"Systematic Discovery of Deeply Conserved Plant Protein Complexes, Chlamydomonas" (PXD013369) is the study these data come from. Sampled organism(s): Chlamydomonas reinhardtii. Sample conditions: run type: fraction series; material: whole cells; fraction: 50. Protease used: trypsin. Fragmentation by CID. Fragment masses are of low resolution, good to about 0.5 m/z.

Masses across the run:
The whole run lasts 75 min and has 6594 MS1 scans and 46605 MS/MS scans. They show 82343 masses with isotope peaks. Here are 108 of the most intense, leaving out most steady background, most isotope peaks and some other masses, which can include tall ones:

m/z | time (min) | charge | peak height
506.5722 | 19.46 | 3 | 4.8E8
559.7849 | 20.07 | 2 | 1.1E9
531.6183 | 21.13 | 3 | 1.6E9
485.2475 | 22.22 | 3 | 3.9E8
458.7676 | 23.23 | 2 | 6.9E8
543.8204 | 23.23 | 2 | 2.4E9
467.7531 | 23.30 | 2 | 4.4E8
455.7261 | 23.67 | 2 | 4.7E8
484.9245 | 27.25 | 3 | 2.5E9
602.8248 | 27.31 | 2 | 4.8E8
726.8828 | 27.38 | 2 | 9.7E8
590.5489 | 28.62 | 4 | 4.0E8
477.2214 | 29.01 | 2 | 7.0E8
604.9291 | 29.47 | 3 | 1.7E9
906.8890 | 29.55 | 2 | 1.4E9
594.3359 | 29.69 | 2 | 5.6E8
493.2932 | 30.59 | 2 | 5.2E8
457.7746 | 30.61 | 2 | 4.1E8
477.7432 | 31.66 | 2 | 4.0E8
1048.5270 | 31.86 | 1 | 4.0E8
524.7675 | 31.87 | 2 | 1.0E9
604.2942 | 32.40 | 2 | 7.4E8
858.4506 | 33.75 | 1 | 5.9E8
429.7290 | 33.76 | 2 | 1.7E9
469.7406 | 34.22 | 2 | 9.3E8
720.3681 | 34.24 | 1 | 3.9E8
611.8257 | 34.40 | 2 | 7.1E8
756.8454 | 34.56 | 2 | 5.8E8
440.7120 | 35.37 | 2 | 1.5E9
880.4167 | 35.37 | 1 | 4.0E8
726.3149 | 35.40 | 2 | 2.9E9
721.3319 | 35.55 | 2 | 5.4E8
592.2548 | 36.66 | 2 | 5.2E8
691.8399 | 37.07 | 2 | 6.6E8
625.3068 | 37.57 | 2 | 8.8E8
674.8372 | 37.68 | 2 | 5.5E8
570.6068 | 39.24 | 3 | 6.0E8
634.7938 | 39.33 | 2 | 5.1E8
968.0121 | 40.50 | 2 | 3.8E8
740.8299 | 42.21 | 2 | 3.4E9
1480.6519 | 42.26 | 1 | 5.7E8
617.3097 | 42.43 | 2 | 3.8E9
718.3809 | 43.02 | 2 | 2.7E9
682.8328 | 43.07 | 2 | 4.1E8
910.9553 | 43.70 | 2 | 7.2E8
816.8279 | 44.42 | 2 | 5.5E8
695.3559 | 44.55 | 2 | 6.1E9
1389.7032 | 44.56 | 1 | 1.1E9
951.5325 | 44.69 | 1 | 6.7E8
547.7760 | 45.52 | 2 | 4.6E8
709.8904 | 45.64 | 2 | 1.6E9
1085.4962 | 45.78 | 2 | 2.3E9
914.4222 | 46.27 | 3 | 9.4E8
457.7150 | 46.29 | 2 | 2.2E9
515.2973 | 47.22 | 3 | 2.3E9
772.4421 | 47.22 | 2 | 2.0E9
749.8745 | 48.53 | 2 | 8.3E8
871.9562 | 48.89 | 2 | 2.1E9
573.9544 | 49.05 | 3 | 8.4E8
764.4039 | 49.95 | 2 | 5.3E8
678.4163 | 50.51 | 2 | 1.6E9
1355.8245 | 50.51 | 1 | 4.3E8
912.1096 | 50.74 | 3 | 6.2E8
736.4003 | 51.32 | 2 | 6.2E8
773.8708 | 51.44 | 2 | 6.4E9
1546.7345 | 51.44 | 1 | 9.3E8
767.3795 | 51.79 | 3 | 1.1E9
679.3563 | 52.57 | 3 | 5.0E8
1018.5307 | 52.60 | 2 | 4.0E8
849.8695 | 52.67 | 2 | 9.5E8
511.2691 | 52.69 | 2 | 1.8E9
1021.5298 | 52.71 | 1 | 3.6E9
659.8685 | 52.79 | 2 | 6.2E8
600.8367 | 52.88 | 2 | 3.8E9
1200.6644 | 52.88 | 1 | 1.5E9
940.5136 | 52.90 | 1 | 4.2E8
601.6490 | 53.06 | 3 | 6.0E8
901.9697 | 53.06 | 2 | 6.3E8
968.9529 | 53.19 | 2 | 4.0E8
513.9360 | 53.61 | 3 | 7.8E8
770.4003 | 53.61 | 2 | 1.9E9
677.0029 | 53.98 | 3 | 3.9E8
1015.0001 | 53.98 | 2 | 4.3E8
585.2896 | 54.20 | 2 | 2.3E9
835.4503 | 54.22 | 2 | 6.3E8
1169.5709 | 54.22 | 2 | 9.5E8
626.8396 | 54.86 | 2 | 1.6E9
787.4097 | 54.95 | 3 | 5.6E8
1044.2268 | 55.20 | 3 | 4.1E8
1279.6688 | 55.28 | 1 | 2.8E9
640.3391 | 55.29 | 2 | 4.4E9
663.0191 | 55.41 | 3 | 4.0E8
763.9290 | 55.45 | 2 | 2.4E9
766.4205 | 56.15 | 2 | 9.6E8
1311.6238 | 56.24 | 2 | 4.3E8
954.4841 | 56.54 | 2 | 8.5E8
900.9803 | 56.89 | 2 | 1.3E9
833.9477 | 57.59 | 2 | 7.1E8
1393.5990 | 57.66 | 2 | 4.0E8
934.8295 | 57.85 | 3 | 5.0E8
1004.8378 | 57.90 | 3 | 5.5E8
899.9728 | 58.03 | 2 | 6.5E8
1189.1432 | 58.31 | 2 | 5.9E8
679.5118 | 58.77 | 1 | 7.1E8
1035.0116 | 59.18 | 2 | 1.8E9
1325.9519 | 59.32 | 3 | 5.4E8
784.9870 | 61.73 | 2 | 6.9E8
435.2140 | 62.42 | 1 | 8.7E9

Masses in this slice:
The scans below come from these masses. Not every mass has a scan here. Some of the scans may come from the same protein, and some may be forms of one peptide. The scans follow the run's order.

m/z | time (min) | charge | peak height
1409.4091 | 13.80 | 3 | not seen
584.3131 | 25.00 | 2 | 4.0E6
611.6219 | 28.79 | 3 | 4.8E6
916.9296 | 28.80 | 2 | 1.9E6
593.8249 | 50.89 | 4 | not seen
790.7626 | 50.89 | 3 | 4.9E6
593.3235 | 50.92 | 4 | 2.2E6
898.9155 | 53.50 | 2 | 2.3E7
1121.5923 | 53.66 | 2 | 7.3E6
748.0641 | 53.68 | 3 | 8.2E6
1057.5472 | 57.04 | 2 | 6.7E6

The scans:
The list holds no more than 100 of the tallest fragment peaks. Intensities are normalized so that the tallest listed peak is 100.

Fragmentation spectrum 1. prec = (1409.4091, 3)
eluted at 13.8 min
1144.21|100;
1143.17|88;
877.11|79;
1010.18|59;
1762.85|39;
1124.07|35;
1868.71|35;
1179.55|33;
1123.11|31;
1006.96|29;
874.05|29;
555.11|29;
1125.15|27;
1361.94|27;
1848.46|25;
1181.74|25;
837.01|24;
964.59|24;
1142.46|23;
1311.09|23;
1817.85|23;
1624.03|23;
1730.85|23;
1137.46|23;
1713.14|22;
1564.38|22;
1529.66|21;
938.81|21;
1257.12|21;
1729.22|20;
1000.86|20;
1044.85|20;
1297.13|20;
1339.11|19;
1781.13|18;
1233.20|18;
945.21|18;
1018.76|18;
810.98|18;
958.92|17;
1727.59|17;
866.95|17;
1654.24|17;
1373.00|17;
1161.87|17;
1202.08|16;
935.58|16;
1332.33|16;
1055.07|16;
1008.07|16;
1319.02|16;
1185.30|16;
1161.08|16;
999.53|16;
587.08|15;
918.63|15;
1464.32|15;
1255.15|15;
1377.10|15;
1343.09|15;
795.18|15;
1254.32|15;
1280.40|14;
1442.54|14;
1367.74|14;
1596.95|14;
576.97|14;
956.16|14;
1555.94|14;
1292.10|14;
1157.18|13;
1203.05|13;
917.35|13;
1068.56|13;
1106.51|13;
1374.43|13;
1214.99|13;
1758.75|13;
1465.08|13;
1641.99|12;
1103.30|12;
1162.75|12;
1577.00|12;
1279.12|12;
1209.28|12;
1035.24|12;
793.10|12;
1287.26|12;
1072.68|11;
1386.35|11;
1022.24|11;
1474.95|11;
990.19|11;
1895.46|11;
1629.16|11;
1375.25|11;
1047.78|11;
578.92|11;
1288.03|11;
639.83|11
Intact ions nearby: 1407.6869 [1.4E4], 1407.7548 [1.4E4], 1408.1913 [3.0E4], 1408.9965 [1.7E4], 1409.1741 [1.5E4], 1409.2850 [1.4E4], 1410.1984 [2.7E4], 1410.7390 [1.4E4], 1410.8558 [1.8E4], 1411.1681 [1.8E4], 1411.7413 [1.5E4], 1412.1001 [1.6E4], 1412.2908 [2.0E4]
Peaks accounted for: no assignments
Sequences that fit: unidentified

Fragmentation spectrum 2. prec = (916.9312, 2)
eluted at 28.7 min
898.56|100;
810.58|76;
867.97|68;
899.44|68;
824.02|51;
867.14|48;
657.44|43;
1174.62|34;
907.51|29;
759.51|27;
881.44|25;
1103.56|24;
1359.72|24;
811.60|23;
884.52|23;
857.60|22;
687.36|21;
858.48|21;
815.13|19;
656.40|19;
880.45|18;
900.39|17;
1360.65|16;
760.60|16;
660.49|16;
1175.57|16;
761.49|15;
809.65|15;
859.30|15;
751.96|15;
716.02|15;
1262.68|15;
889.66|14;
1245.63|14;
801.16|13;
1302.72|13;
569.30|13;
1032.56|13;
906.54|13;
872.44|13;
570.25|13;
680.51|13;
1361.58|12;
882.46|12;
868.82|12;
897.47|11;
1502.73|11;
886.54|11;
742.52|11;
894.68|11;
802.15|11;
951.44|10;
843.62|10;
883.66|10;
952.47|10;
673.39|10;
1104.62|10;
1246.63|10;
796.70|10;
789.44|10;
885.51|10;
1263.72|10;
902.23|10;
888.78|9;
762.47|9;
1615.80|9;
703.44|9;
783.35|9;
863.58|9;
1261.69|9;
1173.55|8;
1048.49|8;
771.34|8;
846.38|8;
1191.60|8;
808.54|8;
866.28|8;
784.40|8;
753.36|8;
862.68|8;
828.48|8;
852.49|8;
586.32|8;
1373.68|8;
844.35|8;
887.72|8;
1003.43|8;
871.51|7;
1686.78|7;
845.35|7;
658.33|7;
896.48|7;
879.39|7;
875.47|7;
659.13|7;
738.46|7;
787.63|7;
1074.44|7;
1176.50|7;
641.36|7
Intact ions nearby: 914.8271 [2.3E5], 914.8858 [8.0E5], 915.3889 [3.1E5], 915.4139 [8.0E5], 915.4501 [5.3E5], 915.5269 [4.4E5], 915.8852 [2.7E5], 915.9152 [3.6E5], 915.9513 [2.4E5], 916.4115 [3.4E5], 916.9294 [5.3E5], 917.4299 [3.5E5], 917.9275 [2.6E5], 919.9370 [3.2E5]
Peaks accounted for:
ion	m/z
y6	660.49
y7 +E	789.44
y9 +DK	1032.56
y10 +A	1103.56
y11 +A	1174.62
y12 +A	1245.63
y13 +G	1302.72
y14 +G	1359.72
y14^2	680.51
y15^2 +A	716.02
y16^2 +S	759.51
y17^2 +E	824.02
y18^2 +D	881.44
b13	1173.55
b15 +AE	1373.68
b16 +E	1502.73
b17 +L	1615.80
b18 +A	1686.78
b8-H2O	641.36
b10-H2O	783.35
y10 isotope	1104.62
y11 isotope	1175.57
y12 isotope	1246.63
y14 isotope	1360.65
Sequences that fit:
1. ADESAGGAAADKEAEELAK 99%

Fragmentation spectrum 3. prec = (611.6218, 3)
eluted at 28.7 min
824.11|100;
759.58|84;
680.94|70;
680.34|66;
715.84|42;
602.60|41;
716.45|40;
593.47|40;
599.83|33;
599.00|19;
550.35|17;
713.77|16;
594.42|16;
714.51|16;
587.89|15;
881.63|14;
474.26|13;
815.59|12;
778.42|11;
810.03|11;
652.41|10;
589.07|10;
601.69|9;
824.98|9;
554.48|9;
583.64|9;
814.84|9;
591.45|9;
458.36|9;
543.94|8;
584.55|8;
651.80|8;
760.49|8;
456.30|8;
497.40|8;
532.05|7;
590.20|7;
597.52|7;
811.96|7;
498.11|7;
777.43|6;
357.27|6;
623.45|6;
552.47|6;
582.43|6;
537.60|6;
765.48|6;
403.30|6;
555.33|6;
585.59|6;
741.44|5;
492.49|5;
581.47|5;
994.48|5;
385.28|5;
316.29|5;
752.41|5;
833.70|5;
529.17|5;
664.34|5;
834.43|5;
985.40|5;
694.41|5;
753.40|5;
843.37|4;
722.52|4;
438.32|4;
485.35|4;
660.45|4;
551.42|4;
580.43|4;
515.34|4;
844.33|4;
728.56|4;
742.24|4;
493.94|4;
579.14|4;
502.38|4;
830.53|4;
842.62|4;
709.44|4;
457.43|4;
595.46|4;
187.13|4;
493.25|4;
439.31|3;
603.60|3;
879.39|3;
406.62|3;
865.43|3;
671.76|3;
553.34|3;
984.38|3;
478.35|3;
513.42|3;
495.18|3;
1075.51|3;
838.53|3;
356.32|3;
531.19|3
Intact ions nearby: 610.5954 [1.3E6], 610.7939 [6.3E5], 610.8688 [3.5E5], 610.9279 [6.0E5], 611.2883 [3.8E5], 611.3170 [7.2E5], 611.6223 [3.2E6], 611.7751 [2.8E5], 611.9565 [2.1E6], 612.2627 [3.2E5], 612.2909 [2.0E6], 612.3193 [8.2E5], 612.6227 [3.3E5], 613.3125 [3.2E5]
The same neutral mass as scan 2, at another charge and at about the same time. Recurring here: scan 2's y14^2, y15^2, y16^2, y17^2 and y18^2.
Peaks accounted for:
ion	m/z
y13^2	651.80
y14^2 +G	680.34
y15^2 +A	715.84
y16^2 +S	759.58
y17^2 +E	824.11
y18^2 +D	881.63
b11^2	458.36
y17-H2O^2	814.84
Sequences that fit:
1. ADESAGGAAADKEAEELAK 99%

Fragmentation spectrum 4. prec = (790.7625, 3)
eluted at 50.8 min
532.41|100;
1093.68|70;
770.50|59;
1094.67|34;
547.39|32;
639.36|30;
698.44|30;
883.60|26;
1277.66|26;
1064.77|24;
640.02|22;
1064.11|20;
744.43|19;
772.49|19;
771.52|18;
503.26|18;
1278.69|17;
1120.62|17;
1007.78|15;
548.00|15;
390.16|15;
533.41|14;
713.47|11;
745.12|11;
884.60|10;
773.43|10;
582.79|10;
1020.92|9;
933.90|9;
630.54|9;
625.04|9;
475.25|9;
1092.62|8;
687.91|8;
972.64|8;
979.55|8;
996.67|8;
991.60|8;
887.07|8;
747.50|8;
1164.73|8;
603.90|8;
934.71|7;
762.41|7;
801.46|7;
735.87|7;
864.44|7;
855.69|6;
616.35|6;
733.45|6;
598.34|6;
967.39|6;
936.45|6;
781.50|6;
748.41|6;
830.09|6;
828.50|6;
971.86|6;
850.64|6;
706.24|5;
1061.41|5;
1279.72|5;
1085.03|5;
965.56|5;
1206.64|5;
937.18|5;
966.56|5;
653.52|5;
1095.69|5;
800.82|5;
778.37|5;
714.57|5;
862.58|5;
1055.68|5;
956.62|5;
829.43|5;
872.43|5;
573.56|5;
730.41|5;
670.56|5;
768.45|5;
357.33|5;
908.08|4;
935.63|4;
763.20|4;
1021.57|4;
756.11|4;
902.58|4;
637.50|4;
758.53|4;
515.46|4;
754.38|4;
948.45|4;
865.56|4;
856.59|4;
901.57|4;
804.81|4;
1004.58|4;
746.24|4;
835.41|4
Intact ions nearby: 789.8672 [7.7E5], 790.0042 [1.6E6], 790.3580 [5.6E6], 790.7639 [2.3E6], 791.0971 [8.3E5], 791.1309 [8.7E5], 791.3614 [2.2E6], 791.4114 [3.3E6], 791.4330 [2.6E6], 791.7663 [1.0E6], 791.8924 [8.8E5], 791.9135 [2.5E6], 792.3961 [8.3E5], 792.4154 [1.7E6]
Peaks accounted for:
ion	m/z
y3 +LPK	357.33
y6 +VAA	598.34
y7 +D	713.47
y8 +G	770.50
y9 +L	883.60
y10 +L	996.67
y11 +P	1093.68
y11^2	547.39
y12 +A	1164.73
y12^2	582.79
y13^2 +N	640.02
b6	733.45
b7 +M	864.44
b8 +D	979.55
b9 +I	1092.62
b10 +N	1206.64
b11 +A	1277.66
b11^2	639.36
b13^2 +PL	744.43
b16^2 +LGD	887.07
b17^3 +V	625.04
b19^2 +AA	1007.78
b20^2 +L	1064.11
b11-H2O^2	630.54
y7 isotope	714.57
y8 isotope	771.52
y9 isotope	884.60
y11 isotope	1094.67
b11 isotope	1278.69
Sequences that fit:
1. KKFEEAMDINAPLLGDVAALPK 99%

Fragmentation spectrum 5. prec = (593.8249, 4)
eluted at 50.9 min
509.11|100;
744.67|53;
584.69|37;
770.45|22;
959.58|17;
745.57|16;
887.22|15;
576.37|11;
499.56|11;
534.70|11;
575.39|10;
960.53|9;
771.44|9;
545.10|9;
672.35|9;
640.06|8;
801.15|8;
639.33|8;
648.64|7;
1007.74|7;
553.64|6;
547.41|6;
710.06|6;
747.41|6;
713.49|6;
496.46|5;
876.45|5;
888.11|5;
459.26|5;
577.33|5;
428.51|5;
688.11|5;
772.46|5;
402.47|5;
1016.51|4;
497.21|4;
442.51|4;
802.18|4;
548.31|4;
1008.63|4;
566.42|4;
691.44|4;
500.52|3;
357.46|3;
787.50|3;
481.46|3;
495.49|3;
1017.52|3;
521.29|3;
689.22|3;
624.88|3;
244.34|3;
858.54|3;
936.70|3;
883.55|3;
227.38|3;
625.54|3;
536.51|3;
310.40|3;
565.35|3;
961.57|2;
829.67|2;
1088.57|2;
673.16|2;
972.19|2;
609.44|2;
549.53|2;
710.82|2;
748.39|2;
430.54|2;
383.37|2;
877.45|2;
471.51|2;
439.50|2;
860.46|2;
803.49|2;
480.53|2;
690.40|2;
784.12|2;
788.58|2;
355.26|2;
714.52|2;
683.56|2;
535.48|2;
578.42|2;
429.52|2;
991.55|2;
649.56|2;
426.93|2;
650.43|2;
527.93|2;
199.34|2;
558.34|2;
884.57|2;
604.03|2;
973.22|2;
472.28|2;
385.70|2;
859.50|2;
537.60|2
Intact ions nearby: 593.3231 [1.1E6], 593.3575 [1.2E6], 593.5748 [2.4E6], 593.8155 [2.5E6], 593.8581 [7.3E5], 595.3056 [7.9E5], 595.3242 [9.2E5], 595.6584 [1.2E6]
Peaks accounted for:
ion	m/z
y2 +PK	244.34
y5 +AAL	499.56
y7 +DV	713.49
y8 +G	770.45
y9 +L	883.55
y13^2	640.06
b13^2	744.67
b14^3 +L	534.70
b16^2 +GD	887.22
b19^3 +VAA	672.35
y5 isotope	500.52
y7 isotope	714.52
y8 isotope	771.44
y9 isotope	884.57
Sequences that fit:
1. KKFEEAMDINAPLLGDVAALPK selected as M+2 99%

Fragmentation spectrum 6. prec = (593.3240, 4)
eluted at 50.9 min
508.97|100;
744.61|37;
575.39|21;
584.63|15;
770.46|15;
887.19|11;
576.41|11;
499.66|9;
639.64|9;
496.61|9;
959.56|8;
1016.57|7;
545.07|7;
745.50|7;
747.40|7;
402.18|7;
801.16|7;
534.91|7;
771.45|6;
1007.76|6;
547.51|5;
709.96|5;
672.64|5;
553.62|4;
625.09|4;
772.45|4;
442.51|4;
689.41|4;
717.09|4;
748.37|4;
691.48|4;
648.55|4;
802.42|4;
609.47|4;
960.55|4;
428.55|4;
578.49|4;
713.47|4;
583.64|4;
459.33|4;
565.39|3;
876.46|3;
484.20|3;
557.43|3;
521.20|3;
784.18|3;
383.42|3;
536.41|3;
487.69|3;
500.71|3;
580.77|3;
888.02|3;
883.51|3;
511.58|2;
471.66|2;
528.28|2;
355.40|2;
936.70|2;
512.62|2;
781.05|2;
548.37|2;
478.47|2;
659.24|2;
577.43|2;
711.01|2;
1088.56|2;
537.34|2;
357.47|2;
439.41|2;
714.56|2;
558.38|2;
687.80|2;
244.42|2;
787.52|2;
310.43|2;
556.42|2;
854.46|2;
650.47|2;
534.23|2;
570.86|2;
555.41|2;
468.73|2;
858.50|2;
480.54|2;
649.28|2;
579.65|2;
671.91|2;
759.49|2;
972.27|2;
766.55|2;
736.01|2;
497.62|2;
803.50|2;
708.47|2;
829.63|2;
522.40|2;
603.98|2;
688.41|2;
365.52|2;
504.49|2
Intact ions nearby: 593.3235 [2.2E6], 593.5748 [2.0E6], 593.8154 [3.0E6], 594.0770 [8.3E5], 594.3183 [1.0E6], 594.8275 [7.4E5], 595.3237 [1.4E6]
Same neutral mass as scan 4, at another charge and at about the same time. Shared peaks include that scan's b13^2, b16^2, y7, y8 and y9.
Peaks accounted for:
ion	m/z
y7	713.47
y8 +G	770.46
y9 +L	883.51
b13^2	744.61
b13^3	496.61
b16^2 +LGD	887.19
b11^2 or y13^2	639.64
y7 isotope	714.56
y8 isotope	771.45
Sequences that fit:
1. KKFEEAMDINAPLLGDVAALPK 99%

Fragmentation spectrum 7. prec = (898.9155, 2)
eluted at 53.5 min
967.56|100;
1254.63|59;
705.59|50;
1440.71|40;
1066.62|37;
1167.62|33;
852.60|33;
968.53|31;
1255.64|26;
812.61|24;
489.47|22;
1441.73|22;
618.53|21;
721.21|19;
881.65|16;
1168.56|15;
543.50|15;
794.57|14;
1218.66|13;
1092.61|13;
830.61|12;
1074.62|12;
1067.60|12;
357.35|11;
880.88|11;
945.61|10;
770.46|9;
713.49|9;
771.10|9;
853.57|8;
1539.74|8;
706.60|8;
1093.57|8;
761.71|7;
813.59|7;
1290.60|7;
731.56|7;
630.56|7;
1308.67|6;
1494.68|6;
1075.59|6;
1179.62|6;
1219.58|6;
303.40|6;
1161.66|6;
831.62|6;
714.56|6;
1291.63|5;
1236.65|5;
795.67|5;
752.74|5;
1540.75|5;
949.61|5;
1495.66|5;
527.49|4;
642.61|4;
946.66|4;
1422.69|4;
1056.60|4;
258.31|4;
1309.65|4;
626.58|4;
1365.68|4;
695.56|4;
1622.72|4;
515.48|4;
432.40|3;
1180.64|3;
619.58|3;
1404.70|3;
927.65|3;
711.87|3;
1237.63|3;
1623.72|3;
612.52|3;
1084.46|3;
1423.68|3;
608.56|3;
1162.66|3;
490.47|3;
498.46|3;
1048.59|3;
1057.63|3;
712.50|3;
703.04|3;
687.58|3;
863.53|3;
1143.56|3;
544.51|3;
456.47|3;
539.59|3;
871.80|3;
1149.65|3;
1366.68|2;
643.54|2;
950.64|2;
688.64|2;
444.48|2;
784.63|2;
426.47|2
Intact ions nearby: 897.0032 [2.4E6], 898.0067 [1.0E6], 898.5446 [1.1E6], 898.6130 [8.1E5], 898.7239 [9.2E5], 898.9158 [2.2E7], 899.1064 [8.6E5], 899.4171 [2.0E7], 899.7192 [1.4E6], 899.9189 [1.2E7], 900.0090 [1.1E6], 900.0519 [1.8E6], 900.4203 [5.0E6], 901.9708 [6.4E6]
Peaks accounted for:
ion	m/z
y2 +QR	303.40
y3 +E	432.40
y4 +G	489.47
y5 +E	618.53
y6 +S	705.59
y7 +F	852.60
y8 +D	967.56
y9 +V	1066.62
y10 +T	1167.62
y11 +S	1254.63
y12 +W	1440.71
y12^2	721.21
y13 +V	1539.74
y13^2	770.46
b2 +AW	258.31
b3 +V	357.35
b4 +W	543.50
b5 +S	630.56
b6 +T	731.56
b7 +V	830.61
b8 +D	945.61
b9 +F	1092.61
b10 +S	1179.62
b11 +E	1308.67
b12 +G	1365.68
b13 +E	1494.68
b14 +Q	1622.72
y8-H2O	949.61
y9-H2O	1048.59
y10-H2O	1149.65
y11-H2O	1236.65
y12-H2O	1422.69
b5-H2O	612.52
b6-H2O	713.49
b7-H2O	812.61
b8-H2O	927.65
b9-H2O	1074.62
b10-H2O	1161.66
b11-H2O	1290.60
a4	515.48
y4 isotope	490.47
b4 isotope	544.51
y5 isotope	619.58
y6 isotope	706.60
b7-H2O isotope	813.59
b7 isotope	831.62
y7 isotope	853.57
b8 isotope	946.66
y8 isotope	968.53
y9 isotope	1067.60
b9-H2O isotope	1075.59
b9 isotope	1093.57
b10-H2O isotope	1162.66
y10 isotope	1168.56
b10 isotope	1180.64
y11 isotope	1255.64
b11-H2O isotope	1291.63
b11 isotope	1309.65
b12 isotope	1366.68
y12 isotope	1441.73
b13 isotope	1495.66
y13 isotope	1540.75
b14 isotope	1623.72
Sequences that fit:
1. AWVWSTVDFSEGEQR 99%

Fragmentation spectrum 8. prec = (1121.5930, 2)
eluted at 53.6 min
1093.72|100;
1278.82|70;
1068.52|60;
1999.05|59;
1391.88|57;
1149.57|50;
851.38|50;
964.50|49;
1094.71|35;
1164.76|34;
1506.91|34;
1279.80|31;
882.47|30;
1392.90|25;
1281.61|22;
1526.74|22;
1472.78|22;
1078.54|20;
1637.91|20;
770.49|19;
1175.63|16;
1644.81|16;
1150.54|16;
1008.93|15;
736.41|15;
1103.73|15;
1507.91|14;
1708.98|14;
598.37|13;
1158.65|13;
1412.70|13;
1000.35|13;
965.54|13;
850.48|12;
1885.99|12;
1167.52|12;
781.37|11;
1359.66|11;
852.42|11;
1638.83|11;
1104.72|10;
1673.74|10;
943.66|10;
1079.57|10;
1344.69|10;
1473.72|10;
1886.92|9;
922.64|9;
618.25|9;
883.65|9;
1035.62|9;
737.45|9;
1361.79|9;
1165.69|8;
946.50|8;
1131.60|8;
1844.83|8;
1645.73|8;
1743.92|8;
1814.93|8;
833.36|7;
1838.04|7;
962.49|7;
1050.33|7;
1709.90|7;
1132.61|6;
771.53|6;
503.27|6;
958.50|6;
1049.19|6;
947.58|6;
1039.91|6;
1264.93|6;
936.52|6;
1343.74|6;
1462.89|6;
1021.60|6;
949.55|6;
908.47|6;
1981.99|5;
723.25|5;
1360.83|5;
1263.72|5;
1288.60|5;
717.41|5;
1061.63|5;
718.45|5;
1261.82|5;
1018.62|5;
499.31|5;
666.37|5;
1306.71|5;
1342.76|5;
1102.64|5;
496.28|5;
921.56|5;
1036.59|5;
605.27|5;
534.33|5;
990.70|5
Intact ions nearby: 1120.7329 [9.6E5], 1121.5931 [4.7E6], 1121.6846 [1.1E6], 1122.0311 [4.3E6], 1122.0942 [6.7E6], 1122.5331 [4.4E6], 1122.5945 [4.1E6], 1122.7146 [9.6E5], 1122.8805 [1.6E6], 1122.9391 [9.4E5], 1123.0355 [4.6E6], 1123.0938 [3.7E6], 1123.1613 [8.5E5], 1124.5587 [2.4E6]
Relative to scan 4, the neutral mass is about 128.09 Da lighter. Recurring here: that scan's y6, y8, y11 and y12. Moved by the same mass: that scan's b6 to 605.27 (b5 here), b7 to 736.41 (b6 here), b8 to 851.38 (b7 here), b9 to 964.50 (b8 here), b10 to 1078.54 (b9 here).
Peaks accounted for:
ion	m/z
y5	499.31
y6 +V	598.37
y8 +GD	770.49
y11 +PLL	1093.72
y12 +A	1164.76
y13 +N	1278.82
y14 +I	1391.88
y15 +D	1506.91
y16 +M	1637.91
y17 +A	1708.98
y18 +E	1838.04
b4	534.33
b5 +A	605.27
b6 +M	736.41
b7 +D	851.38
b8 +I	964.50
b9 +N	1078.54
b10 +A	1149.57
b12 +PL	1359.66
b13 +L	1472.78
b15 +GD	1644.81
b16 +V	1743.92
b17 +A	1814.93
b18 +A	1885.99
b18^2	943.66
b19 +L	1999.05
y13-NH3	1261.82
b7-H2O	833.36
b8-H2O	946.50
b9-NH3	1061.63
b10-H2O	1131.60
b12-NH3	1342.76
b19-NH3	1981.99
a8	936.52
b6 isotope	737.45
y8 isotope	771.53
b7 isotope	852.42
b8 isotope	965.54
b9 isotope	1079.57
y11 isotope	1094.71
b10 isotope	1150.54
y12 isotope	1165.69
y13 isotope	1279.80
b12 isotope	1360.83
y14 isotope	1392.90
b13 isotope	1473.72
y15 isotope	1507.91
y16 isotope	1638.83
b15 isotope	1645.73
y17 isotope	1709.90
b18 isotope	1886.92
Sequences that fit:
1. KFEEAMDINAPLLGDVAALPK 99%

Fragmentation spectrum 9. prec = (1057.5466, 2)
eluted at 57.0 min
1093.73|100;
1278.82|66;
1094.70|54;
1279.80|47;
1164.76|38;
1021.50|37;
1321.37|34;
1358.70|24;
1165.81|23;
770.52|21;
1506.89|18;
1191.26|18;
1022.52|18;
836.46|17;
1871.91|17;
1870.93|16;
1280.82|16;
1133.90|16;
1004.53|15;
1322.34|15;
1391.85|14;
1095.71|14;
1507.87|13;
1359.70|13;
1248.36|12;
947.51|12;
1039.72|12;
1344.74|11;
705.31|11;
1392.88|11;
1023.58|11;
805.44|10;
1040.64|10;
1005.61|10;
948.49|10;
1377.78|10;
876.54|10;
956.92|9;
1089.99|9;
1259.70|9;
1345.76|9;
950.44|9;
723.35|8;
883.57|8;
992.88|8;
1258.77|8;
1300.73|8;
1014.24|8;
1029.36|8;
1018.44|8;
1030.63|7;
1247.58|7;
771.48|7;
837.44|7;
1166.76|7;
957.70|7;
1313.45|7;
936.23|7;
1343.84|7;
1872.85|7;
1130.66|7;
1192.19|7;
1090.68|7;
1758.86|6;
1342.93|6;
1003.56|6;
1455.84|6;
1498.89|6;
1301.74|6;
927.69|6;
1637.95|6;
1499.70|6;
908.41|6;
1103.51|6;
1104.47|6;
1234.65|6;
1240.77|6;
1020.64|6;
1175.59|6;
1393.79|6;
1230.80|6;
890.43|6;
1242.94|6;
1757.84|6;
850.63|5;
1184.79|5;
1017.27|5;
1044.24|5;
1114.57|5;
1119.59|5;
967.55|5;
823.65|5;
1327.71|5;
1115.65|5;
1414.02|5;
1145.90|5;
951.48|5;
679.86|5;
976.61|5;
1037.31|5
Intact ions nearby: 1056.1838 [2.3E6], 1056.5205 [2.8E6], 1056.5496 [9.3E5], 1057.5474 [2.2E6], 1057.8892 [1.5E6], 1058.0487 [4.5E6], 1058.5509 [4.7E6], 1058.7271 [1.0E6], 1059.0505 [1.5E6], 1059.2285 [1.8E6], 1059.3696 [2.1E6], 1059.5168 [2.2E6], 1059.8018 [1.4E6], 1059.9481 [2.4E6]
Against scan 8, this peptide measures about 128.09 Da lighter. Recurring here: that scan's y8, y11, y12, y13, y14, y15 and y16. Shifted by that mass: that scan's b7 to 723.35 (b6 here), b8 to 836.46 (b7 here), b9 to 950.44 (b8 here), b10 to 1021.50 (b9 here), b13 to 1344.74 (b12 here).
Peaks accounted for:
ion	m/z
y8	770.52
y9 +L	883.57
y11 +PL	1093.73
y12 +A	1164.76
y13 +N	1278.82
y14 +I	1391.85
y15 +D	1506.89
y16 +M	1637.95
b6	723.35
b7 +I	836.46
b8 +N	950.44
b9 +A	1021.50
b12 +PLL	1344.74
b17	1757.84
b18 +L	1870.93
b6-H2O	705.31
b9-H2O	1003.56
b9-NH3	1004.53
b12-NH3	1327.71
b14-H2O	1498.89
y8 isotope	771.48
b7 isotope	837.44
b8 isotope	951.48
b9-NH3 isotope	1005.61
b9 isotope	1022.52
y11 isotope	1094.70
y12 isotope	1165.81
y13 isotope	1279.80
b12 isotope	1345.76
y14 isotope	1392.88
y15 isotope	1507.87
b17 isotope	1758.86
b18 isotope	1871.91
Sequences that fit:
1. FEEAMDINAPLLGDVAALPK 99%

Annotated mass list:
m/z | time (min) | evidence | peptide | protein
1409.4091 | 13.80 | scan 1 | no label | -
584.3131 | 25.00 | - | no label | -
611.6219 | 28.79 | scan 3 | ADESAGGAAADKEAEELAK | RanBD1 domain-containing protein (A0A2K3DD98)
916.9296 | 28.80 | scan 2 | ADESAGGAAADKEAEELAK | RanBD1 domain-containing protein (A0A2K3DD98)
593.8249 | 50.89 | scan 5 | KKFEEAMDINAPLLGDVAALPK selected as M+2 | RanBD1 domain-containing protein (A0A2K3DD98)
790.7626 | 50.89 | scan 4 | KKFEEAMDINAPLLGDVAALPK | RanBD1 domain-containing protein (A0A2K3DD98)
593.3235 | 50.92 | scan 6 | KKFEEAMDINAPLLGDVAALPK | RanBD1 domain-containing protein (A0A2K3DD98)
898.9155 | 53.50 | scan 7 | AWVWSTVDFSEGEQR | RanBD1 domain-containing protein (A0A2K3DD98)
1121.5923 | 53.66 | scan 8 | KFEEAMDINAPLLGDVAALPK | RanBD1 domain-containing protein (A0A2K3DD98)
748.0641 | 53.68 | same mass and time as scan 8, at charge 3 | KFEEAMDINAPLLGDVAALPK | RanBD1 domain-containing protein (A0A2K3DD98)
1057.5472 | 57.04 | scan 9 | FEEAMDINAPLLGDVAALPK | RanBD1 domain-containing protein (A0A2K3DD98)

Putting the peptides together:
- Scans 2, 3, 4, 5, 6, 7, 8 and 9: 5 peptides of RanBD1 domain-containing protein (CHLRE_09g394450v5, A0A2K3DD98). These scans cover residues 162-176 and 195-235 of its 246 residues.